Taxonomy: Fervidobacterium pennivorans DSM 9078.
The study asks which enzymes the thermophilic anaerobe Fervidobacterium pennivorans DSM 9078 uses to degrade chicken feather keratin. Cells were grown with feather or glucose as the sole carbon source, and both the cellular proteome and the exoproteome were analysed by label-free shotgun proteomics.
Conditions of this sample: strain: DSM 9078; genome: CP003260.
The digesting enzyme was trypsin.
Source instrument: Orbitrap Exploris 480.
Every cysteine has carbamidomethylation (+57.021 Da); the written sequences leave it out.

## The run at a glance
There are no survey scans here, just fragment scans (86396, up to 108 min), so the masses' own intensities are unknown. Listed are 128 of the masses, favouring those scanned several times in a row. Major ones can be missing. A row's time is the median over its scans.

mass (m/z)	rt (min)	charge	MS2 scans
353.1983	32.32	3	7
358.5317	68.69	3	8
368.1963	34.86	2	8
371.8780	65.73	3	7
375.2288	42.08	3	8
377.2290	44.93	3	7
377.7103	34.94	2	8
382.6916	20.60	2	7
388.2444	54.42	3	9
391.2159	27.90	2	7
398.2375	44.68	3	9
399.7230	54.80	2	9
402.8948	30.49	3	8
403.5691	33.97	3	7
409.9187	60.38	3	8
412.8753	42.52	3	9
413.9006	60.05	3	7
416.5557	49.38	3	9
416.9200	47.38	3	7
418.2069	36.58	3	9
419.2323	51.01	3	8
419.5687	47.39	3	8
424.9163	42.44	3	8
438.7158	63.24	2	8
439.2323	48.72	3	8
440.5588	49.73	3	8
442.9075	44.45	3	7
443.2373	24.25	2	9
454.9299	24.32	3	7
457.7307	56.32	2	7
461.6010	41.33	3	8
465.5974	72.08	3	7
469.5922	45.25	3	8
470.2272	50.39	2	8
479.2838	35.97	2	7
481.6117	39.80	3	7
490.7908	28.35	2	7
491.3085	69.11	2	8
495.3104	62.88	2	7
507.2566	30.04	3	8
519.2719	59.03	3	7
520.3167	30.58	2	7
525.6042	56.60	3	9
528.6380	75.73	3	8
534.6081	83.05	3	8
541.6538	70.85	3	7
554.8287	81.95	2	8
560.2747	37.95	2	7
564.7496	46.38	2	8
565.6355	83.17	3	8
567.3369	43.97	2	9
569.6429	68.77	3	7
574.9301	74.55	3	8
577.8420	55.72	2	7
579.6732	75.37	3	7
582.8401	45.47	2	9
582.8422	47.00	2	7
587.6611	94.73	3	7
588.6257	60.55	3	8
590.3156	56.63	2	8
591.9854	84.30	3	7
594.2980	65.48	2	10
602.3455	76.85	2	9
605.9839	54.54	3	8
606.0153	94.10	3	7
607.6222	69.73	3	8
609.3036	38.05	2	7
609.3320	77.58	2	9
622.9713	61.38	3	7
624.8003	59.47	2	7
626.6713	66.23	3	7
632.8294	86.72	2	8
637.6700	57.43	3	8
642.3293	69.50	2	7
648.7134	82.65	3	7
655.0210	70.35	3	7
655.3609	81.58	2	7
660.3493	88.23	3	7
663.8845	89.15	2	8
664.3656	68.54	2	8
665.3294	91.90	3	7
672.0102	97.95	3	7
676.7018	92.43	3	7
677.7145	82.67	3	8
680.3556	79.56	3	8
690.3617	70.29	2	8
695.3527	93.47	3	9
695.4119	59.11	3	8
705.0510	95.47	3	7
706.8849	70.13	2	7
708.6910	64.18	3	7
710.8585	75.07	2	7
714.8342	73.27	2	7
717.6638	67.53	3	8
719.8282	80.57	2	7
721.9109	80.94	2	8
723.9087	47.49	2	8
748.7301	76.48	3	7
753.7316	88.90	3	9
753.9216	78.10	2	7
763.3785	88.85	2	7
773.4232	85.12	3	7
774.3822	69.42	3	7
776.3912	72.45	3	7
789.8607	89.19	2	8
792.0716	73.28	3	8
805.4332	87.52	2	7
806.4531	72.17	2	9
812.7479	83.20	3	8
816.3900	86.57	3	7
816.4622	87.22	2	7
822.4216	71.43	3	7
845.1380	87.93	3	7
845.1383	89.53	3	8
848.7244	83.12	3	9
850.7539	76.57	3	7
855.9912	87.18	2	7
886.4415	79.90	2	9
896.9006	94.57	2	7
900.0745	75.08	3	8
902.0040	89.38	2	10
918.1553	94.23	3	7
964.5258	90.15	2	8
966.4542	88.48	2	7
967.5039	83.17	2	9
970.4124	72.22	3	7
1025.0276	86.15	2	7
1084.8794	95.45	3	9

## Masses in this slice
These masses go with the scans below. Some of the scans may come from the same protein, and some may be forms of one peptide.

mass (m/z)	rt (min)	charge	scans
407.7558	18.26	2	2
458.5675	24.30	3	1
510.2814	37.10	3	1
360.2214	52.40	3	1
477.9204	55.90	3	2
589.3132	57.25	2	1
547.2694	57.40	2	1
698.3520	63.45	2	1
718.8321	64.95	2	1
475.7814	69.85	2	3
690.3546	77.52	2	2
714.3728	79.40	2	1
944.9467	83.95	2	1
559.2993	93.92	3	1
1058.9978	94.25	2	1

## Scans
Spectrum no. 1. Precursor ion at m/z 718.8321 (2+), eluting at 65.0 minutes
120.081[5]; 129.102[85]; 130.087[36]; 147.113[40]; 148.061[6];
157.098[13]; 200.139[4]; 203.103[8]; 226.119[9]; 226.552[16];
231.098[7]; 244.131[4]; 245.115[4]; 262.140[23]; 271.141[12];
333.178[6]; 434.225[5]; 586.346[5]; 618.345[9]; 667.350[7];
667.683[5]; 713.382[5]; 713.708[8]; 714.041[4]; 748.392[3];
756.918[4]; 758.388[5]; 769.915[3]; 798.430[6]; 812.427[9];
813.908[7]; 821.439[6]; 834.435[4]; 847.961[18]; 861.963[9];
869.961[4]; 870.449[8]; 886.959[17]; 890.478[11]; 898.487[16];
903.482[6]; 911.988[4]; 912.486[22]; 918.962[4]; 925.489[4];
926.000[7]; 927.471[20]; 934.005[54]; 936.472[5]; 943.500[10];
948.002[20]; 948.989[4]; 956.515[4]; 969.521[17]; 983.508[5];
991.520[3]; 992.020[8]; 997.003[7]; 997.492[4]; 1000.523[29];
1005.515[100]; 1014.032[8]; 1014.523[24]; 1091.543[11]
Suggested sequence: not identified

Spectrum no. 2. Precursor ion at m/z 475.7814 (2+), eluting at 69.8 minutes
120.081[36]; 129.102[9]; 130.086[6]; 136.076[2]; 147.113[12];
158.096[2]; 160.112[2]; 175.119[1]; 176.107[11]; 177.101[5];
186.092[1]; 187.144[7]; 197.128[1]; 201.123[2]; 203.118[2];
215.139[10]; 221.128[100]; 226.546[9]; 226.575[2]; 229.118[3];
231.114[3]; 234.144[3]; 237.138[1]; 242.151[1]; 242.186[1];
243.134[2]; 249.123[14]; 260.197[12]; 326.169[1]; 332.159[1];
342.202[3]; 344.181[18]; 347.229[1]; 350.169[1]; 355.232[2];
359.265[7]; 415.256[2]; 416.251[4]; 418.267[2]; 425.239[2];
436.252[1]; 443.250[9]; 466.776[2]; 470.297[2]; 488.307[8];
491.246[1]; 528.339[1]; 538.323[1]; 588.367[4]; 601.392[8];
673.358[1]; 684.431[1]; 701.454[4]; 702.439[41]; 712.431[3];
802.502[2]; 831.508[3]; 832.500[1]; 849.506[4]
Suggested sequence: TFTLEVLK
Confidence: confident
Competing matches: none
Fragment ions:
120.081 → Imm-F
129.102 → y1-H2O
130.086 → y1-NH3
147.113 → y1
187.144 → int(TL-CO)
197.128 → int(TL-H2O)
201.123 → int(EV-CO)
215.139 → int(TL)
221.128 → a2
229.118 → int(EV)
231.114 → b2-H2O
242.186 → y2-H2O
243.134 → int(LE)
249.123 → b2
260.197 → y2
326.169 → int(TLE-H2O)
332.159 → b3-H2O
342.202 → int(LEV)
344.181 → int(TLE)
350.169 → b3
359.265 → y3
416.251 → y7-H2O^2+
443.250 → int(TLEV)
466.776 → precursor-H2O^2+
470.297 → y4-H2O
488.307 → y4
491.246 → int(FTLE)
601.392 → y5
673.358 → b6-H2O
684.431 → y6-H2O
702.439 → y6
849.506 → y7
Likely interfering peptide: FTLGIAISK (2+), giving y2 234.144, y3 347.229, y4 418.267, y6 588.367, y7 701.454, y8 802.502

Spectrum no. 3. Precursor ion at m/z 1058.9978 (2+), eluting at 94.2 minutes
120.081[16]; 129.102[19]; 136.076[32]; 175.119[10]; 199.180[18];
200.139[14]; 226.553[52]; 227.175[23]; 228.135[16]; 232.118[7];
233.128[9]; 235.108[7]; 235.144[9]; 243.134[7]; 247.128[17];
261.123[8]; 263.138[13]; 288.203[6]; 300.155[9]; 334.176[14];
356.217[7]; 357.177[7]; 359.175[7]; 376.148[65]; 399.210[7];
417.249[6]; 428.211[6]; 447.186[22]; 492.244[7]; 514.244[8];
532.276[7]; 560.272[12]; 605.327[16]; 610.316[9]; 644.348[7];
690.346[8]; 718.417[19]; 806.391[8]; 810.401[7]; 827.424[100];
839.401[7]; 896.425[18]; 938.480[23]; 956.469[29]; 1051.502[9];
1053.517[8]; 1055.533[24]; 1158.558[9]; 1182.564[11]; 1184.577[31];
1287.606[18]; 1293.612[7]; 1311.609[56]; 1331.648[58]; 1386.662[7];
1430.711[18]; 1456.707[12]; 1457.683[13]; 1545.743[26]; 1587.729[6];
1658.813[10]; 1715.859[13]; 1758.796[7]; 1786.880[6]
Suggested sequence: KYAEILGYDEEPYDALLD
Confidence: probable
Competing matches: none
Fragment ions:
136.076 → Imm-Y
247.128 → y2
492.244 → b4
605.327 → b5
718.417 → b6
806.391 → y7
1053.517 → b9
1182.564 → b10
1293.612 → b11-H2O
1311.609 → b11

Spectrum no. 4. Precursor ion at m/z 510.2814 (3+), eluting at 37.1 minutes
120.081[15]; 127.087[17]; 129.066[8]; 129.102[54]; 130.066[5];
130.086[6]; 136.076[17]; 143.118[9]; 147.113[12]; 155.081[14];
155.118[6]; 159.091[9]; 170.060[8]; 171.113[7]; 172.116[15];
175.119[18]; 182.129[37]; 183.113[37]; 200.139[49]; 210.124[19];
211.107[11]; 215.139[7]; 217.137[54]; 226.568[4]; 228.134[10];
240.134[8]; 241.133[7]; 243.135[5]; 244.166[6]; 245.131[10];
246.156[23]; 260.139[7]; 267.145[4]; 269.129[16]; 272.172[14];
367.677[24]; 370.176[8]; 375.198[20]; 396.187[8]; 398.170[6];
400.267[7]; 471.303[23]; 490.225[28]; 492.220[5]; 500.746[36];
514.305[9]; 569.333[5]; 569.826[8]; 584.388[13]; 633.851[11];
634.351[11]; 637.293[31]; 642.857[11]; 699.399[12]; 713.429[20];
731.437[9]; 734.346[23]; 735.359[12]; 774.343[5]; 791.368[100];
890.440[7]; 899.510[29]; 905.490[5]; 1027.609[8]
Suggested sequence: MLEQKWEIAKPR
Confidence: confident
Competing matches: none
Fragment ions:
159.091 → Imm-W
175.119 → y1
217.137 → a2
245.131 → b2
272.172 → y2
400.267 → y3
471.303 → y4
514.305 → y8^2+
569.333 → y9-H2O^2+
569.826 → y9-NH3^2+
584.388 → y5
633.851 → y10-H2O^2+
634.351 → y10-H2O^2+ 13C
642.857 → y10^2+
699.399 → y11^2+
713.429 → y6
899.510 → y7
1027.609 → y8

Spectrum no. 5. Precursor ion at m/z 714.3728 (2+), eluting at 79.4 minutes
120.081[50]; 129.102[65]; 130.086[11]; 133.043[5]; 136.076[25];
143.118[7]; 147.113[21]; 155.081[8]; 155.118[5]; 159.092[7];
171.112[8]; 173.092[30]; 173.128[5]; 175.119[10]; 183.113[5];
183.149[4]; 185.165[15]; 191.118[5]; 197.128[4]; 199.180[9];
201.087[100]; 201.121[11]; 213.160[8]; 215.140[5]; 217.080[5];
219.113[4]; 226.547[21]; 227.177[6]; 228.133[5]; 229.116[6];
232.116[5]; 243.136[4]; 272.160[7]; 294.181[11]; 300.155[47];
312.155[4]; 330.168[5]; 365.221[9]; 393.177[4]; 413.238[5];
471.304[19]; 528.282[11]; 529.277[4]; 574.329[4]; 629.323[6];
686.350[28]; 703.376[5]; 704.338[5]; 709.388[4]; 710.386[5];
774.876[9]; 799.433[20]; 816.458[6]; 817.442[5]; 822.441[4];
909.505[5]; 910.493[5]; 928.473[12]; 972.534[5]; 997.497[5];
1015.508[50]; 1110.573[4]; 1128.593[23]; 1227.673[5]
Suggested sequence: AEVLSEIGTYAFK
Confidence: confident
Competing matches: none
Fragment ions:
120.081 → Imm-F
129.102 → y1-H2O
130.086 → y1-NH3
136.076 → Imm-Y
143.118 → int(IG-CO)
147.113 → y1
171.112 → int(IG)
173.092 → a2
173.128 → int(LS-CO)
183.113 → int(LS-H2O)
185.165 → int(VL-CO)
191.118 → int(AF-CO)
201.087 → b2
201.121 → int(LS)
213.160 → int(VL)
215.140 → int(EI-CO)
217.080 → int(SE)
219.113 → int(AF)
229.116 → int(EV)
243.136 → int(EI)
272.160 → a3
294.181 → y2
300.155 → b3
312.155 → int(LSE-H2O)
330.168 → int(LSE)
365.221 → y3
393.177 → int(GTYA)
413.238 → b4
528.282 → y4
686.350 → y6
928.473 → y8
997.497 → y9-H2O
1015.508 → y9
1110.573 → y10-H2O
1128.593 → y10

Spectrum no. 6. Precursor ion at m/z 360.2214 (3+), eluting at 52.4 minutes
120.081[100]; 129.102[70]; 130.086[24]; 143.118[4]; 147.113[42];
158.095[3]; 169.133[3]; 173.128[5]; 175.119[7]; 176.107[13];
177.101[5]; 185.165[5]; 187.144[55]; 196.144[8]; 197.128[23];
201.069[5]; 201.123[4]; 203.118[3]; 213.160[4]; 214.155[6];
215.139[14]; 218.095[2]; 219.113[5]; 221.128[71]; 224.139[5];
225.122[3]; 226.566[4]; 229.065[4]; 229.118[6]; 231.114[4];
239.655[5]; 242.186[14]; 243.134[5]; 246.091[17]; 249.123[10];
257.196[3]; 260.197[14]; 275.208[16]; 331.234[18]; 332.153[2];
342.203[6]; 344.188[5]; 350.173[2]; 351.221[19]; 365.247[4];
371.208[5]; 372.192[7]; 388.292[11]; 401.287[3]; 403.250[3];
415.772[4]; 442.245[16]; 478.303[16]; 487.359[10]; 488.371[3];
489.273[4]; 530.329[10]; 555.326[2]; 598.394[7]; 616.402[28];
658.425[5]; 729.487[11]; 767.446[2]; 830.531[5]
Compared with scan 2, this peptide measures about 128.09 Da heavier. Shared peaks include that scan's b2, b3 and y1. Moved by the same mass: scan 2's y2 to 388.292 (y3 here), y3 to 487.359 (y4 here), y4 to 616.402 (y5 here), y5 to 729.487 (y6 here), y6 to 830.531 (y7 here).
Suggested sequence: TFTLEVLKK
Confidence: confident
Competing matches: none
Fragment ions:
120.081 → Imm-F
129.102 → y1-H2O
130.086 → y1-NH3
147.113 → y1
185.165 → int(VL-CO)
187.144 → int(TL-CO)
197.128 → int(TL-H2O)
201.123 → int(EV-CO)
213.160 → int(VL)
215.139 → int(TL)
221.128 → a2
225.122 → int(LE-H2O)
229.118 → int(EV)
231.114 → b2-H2O
242.186 → int(LK)
243.134 → int(LE)
249.123 → b2
257.196 → y2-H2O
275.208 → y2
342.203 → int(LEV)
350.173 → b3
365.247 → y6^2+
388.292 → y3
415.772 → y7^2+
487.359 → y4
598.394 → y5-H2O
616.402 → y5
729.487 → y6
830.531 → y7

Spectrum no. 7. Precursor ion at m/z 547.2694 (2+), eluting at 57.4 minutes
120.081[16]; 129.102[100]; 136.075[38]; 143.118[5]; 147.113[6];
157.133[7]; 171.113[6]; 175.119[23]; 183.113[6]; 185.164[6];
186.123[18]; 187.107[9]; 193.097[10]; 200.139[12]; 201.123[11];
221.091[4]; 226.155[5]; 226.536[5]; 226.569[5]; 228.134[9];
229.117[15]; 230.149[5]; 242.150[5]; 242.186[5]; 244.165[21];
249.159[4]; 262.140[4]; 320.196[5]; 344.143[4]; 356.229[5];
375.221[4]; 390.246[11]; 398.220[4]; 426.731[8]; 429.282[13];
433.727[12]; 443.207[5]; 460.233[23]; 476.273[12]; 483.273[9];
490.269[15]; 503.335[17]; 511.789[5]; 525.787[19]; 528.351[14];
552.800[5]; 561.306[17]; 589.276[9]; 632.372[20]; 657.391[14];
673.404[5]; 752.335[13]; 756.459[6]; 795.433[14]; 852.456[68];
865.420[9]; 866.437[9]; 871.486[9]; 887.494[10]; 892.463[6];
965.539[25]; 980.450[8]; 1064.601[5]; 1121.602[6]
Suggested sequence: LDLYEPGMR
Confidence: confident
Competing matches: none
Fragment ions:
136.075 → Imm-Y
175.119 → y1
201.123 → a2
229.117 → b2
443.207 → y4-NH3
460.233 → y4
589.276 → y5
752.335 → y6
865.420 → y7
980.450 → y8

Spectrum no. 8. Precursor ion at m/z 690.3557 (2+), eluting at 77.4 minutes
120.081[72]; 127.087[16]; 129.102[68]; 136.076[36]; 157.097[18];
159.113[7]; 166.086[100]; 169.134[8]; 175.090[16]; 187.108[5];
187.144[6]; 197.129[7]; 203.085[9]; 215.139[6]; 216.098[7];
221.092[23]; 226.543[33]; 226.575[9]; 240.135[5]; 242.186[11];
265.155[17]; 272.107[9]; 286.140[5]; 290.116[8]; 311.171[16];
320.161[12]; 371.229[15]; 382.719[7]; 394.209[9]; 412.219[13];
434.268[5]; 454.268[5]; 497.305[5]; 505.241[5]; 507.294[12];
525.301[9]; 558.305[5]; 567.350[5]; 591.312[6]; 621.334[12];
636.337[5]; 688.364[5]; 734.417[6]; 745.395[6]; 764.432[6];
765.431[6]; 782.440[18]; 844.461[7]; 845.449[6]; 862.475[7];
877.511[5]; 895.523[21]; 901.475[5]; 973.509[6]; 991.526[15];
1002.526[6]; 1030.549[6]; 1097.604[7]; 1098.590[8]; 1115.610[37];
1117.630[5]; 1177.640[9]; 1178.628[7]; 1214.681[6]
Suggested sequence: AMSVEQIFNNVK
Confidence: confident
Competing matches: none
Fragment ions:
120.081 → Imm-F
129.102 → y1-H2O
175.090 → a2
203.085 → b2
272.107 → b3-H2O
290.116 → b3
621.334 → y5
734.417 → y6
845.449 → y7-NH3
862.475 → y7
973.509 → y8-H2O
991.526 → y8

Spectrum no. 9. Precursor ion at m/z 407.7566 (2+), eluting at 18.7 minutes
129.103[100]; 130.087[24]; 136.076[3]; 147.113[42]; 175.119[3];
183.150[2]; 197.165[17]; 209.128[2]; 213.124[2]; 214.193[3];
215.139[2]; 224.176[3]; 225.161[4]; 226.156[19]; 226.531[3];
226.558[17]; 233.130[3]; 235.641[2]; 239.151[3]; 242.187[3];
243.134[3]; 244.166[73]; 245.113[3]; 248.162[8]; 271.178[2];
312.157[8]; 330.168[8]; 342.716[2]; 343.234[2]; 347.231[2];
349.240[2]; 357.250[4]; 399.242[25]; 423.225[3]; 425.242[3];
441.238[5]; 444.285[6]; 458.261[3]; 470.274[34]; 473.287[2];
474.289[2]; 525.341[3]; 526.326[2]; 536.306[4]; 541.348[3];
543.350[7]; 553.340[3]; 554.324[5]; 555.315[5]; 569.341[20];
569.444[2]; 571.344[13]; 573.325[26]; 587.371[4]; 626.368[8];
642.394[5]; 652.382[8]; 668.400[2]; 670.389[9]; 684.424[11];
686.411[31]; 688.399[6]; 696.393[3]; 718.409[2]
Suggested sequence: KIESLPK
Confidence: confident
Competing matches: none
Fragment ions:
129.103 → y1-H2O
130.087 → y1-NH3
147.113 → y1
214.193 → a2
215.139 → int(IE-CO)
224.176 → b2-H2O
225.161 → b2-NH3
226.156 → y2-H2O
242.187 → b2
243.134 → int(IE)
244.166 → y2
312.157 → int(IES-H2O)
330.168 → int(IES)
343.234 → a3
357.250 → y3
399.242 → precursor-NH3^2+
441.238 → b4-NH3
444.285 → y4
458.261 → b4
543.350 → a5
553.340 → b5-H2O
554.324 → b5-NH3
555.315 → y5-H2O
571.344 → b5
573.325 → y5
668.400 → b6
686.411 → y6

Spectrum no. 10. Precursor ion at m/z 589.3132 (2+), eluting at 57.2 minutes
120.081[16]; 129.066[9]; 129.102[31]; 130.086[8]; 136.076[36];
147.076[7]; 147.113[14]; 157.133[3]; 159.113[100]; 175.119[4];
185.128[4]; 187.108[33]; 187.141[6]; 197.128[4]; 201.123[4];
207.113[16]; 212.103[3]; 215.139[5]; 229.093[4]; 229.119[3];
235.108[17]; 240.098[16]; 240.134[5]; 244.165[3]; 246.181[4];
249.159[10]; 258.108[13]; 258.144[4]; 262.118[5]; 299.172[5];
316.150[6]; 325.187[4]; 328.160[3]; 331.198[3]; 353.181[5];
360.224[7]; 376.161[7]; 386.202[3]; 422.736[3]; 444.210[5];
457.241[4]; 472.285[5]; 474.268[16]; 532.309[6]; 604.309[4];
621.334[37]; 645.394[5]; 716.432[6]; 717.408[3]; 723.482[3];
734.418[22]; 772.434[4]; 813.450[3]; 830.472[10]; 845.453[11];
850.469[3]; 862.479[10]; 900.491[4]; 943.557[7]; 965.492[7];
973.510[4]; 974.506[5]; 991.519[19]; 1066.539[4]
Relative to scan 8, this peptide measures about 202.08 Da lighter. Shared peaks include that scan's y5, y6, y7 and y8.
Suggested sequence: SVEQIFNNVK
Confidence: confident
Competing matches: none
Fragment ions:
120.081 → Imm-F
129.102 → y1-H2O
130.086 → y1-NH3
147.113 → y1
159.113 → a2
187.108 → b2
201.123 → int(VE-CO)
229.093 → int(NN)
229.119 → int(VE)
240.098 → int(EQ-H2O)
246.181 → y2
258.108 → int(EQ)
262.118 → int(FN)
316.150 → b3
328.160 → int(NNV)
360.224 → y3
376.161 → int(FNN)
444.210 → b4
457.241 → y4-NH3
474.268 → y4
604.309 → y5-NH3
621.334 → y5
734.418 → y6
845.453 → y7-NH3
862.479 → y7
973.510 → y8-H2O
974.506 → y8-H2O 13C
991.519 → y8

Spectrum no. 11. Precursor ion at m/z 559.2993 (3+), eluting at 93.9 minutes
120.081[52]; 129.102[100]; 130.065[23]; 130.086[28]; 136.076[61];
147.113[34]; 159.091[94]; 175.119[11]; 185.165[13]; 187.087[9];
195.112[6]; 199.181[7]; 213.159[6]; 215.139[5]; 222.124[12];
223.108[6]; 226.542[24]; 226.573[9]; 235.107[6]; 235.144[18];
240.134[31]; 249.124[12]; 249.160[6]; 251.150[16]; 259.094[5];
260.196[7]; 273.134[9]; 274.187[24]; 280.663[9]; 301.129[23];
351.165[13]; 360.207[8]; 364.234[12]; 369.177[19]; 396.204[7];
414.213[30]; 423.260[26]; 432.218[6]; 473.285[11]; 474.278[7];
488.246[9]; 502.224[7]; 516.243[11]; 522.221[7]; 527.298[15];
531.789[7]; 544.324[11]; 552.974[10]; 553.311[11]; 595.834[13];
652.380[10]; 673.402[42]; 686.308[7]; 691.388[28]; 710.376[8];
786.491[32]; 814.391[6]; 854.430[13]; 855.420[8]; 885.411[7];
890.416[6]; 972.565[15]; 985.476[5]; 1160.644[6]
Suggested sequence: [-17.0265]-QKEFSTWLLHYLK
Confidence: confident
Competing matches: none
Fragment ions:
120.081 → Imm-F
129.102 → y1-H2O
130.086 → y1-NH3
136.076 → Imm-Y
147.113 → y1
159.091 → Imm-W
222.124 → b2-H2O
223.108 → b2-NH3
235.107 → int(FS)
240.134 → b2
251.150 → int(LH)
260.196 → y2
273.134 → int(HY-CO)
280.663 → y4^2+
301.129 → int(HY)
351.165 → b3-H2O
364.234 → int(LLH)
369.177 → b3
414.213 → int(LHY)
423.260 → y3
516.243 → b4
527.298 → int(LLHY)
673.402 → y5
686.308 → b6-H2O
786.491 → y6
972.565 → y7
985.476 → b8-H2O
1160.644 → y9

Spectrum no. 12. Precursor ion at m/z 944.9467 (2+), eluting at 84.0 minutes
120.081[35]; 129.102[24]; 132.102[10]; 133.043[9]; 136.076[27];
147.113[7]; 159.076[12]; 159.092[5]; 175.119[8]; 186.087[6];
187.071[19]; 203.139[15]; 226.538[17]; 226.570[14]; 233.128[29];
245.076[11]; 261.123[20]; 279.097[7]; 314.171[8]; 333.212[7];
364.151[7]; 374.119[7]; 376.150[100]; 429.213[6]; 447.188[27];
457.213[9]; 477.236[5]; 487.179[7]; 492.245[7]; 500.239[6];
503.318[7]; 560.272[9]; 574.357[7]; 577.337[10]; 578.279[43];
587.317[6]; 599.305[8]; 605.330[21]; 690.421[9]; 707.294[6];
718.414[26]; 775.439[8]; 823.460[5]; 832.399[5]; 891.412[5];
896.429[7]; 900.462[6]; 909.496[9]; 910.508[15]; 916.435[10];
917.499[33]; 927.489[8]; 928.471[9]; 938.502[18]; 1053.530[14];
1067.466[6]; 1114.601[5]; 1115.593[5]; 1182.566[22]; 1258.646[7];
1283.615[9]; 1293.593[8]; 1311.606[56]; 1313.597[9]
Relative to scan 3, the neutral mass is about 228.10 Da lighter. Recurring here: scan 3's b4, b5, b6, b9, b10 and b11. Moved by the same mass: scan 3's y7 to 578.279 (y5 here).
Suggested sequence: KYAEILGYDEEPYDAL
Confidence: confident
Competing matches: none
Fragment ions:
132.102 → y1
136.076 → Imm-Y
203.139 → y2
314.171 → int(AEI)
364.151 → int(YAE)
374.119 → int(DEE)
376.150 → int(PYD)
447.188 → int(PYDA)
477.236 → int(YAEI)
492.245 → b4
560.272 → y5-H2O
577.337 → a5
578.279 → y5
587.317 → b5-H2O
605.330 → b5
690.421 → a6
718.414 → b6
775.439 → b7
910.508 → a8
938.502 → b8
1053.530 → b9
1182.566 → b10
1283.615 → a11
1293.593 → b11-H2O
1311.606 → b11

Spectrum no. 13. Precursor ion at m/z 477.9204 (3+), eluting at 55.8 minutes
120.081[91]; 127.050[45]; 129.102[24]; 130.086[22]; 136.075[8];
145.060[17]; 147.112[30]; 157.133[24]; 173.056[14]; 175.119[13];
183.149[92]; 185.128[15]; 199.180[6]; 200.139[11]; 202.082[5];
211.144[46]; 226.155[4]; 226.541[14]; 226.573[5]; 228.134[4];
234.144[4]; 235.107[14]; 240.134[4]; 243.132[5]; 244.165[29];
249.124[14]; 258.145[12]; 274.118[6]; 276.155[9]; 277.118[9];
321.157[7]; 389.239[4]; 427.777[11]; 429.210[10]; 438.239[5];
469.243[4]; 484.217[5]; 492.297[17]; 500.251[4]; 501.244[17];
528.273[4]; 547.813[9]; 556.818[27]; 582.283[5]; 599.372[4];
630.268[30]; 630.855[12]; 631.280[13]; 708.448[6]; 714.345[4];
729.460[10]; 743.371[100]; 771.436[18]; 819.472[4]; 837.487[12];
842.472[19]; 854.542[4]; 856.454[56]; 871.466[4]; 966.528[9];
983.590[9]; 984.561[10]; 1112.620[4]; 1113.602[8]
Suggested sequence: GDFEEVRPLLEK
Confidence: confident
Competing matches: none
Fragment ions:
120.081 → Imm-F
129.102 → y1-H2O
130.086 → y1-NH3
145.060 → a2
147.112 → y1
173.056 → b2
258.145 → y2-H2O
276.155 → y2
389.239 → y3
427.777 → y7^2+
492.297 → y8^2+
547.813 → y9-H2O^2+
556.818 → y9^2+
599.372 → y5
854.542 → y7
983.590 → y8
1112.620 → y9

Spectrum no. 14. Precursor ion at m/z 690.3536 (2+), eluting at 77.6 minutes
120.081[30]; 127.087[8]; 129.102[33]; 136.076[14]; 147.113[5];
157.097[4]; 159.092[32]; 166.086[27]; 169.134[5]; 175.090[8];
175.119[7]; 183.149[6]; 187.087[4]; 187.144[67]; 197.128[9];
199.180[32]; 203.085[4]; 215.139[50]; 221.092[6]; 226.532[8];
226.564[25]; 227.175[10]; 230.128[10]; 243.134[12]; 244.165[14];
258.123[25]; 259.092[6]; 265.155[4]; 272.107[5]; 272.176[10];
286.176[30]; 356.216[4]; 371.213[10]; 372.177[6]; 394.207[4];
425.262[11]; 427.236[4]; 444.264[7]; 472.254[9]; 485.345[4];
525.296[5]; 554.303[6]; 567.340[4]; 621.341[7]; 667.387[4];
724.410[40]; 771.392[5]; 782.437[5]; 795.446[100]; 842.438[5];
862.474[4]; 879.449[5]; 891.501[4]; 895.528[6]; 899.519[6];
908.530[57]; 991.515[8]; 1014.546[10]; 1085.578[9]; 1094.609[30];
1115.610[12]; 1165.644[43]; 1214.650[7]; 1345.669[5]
Same precursor as scan 8 and at about the same time. Shared peaks include that scan's b2, y5, y7 and y8.
Suggested sequence: AMSVEQIFNNVK
Confidence: probable
Competing matches: none
Fragment ions:
120.081 → Imm-F
129.102 → y1-H2O
147.113 → y1
175.090 → a2
203.085 → b2
272.107 → b3-H2O
621.341 → y5
862.474 → y7
991.515 → y8

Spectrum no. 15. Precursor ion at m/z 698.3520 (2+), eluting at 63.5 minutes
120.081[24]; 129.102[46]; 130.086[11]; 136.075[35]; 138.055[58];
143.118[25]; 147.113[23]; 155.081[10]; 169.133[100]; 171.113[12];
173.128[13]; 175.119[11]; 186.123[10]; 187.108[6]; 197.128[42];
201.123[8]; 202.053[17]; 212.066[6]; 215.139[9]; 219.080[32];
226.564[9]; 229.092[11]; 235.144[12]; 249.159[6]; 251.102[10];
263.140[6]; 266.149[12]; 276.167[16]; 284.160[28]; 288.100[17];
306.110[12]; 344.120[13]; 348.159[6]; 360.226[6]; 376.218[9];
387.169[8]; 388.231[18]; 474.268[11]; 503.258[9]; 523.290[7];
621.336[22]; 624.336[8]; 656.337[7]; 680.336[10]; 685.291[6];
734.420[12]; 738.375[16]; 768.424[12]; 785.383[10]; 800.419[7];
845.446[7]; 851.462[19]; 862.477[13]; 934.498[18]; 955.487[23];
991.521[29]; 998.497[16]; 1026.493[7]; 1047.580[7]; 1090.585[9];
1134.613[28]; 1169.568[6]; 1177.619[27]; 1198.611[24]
Against scan 8, this peptide measures about 15.99 Da heavier. Recurring here: that scan's y5, y6, y7 and y8. Moved by the same mass: scan 8's b2 to 219.080, b3 to 306.110.
Suggested sequence: AM[+15.9949]SVEQIFNNVK
Confidence: confident
Competing matches: none
Fragment ions:
120.081 → Imm-F
129.102 → y1-H2O
130.086 → y1-NH3
147.113 → y1
155.081 → b2-CH4SO
219.080 → b2
288.100 → b3-H2O
306.110 → b3
360.226 → y3
387.169 → b4-H2O
474.268 → y4
503.258 → int(QIFN)
621.336 → y5
734.420 → y6
845.446 → y7-NH3
862.477 → y7
991.521 → y8
1090.585 → y9
1177.619 → y10

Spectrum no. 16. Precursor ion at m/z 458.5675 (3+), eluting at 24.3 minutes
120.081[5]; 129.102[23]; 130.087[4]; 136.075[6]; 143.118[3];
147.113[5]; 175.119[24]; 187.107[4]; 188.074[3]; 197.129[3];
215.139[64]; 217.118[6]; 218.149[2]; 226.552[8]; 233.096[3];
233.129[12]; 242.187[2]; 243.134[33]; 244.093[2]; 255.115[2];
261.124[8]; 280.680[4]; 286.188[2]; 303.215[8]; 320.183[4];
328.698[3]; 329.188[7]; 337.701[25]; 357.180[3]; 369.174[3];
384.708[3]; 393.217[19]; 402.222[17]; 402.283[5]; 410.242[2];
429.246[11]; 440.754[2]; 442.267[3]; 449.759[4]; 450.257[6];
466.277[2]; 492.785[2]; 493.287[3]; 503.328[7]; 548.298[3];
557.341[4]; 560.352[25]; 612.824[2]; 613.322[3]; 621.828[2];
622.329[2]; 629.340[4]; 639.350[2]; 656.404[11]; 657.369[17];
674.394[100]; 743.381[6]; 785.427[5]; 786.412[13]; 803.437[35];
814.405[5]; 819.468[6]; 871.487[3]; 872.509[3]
Suggested sequence: MEELKNYYKR
Confidence: probable
Competing matches: none
Fragment ions:
136.075 → Imm-Y
175.119 → y1
233.096 → a2
286.188 → y2-NH3
303.215 → y2
466.277 → y3
492.785 → y7^2+
548.298 → y8-H2O^2+
612.824 → y9-H2O^2+
613.322 → y9-H2O^2+ 13C
621.828 → y9^2+
622.329 → y9^2+ 13C
629.340 → y4
743.381 → y5
871.487 → y6

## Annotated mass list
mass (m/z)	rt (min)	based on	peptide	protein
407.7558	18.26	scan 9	KIESLPK	Metal-dependent carboxypeptidase (H9UBT5)
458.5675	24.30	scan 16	MEELKNYYKR	Metal-dependent carboxypeptidase (H9UBT5)
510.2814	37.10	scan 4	MLEQKWEIAKPR	Metal-dependent carboxypeptidase (H9UBT5)
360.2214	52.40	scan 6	TFTLEVLKK	Metal-dependent carboxypeptidase (H9UBT5)
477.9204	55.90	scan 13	GDFEEVRPLLEK	Metal-dependent carboxypeptidase (H9UBT5)
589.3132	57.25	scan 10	SVEQIFNNVK	Metal-dependent carboxypeptidase (H9UBT5)
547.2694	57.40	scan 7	LDLYEPGMR	Metal-dependent carboxypeptidase (H9UBT5)
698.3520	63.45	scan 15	AM[+15.9949]SVEQIFNNVK	Metal-dependent carboxypeptidase (H9UBT5)
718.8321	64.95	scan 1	unassigned	-
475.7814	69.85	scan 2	TFTLEVLK	Metal-dependent carboxypeptidase (H9UBT5)
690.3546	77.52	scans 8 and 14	AMSVEQIFNNVK	Metal-dependent carboxypeptidase (H9UBT5)
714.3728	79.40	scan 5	AEVLSEIGTYAFK	Metal-dependent carboxypeptidase (H9UBT5)
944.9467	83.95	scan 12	KYAEILGYDEEPYDAL	Metal-dependent carboxypeptidase (H9UBT5)
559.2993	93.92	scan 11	[-17.0265]-QKEFSTWLLHYLK	Metal-dependent carboxypeptidase (H9UBT5)
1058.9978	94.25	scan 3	KYAEILGYDEEPYDALLD	Metal-dependent carboxypeptidase (H9UBT5)

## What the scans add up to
- Scans 2, 3, 4, 5, 6, 7, 8, 9, 10, 11, 12, 13, 14, 15 and 16: 13 peptides of Metal-dependent carboxypeptidase (Ferpe_0864, H9UBT5). These scans cover residues 1-10, 38-50, 102-125, 132-183 and 197-209 of its 489 residues.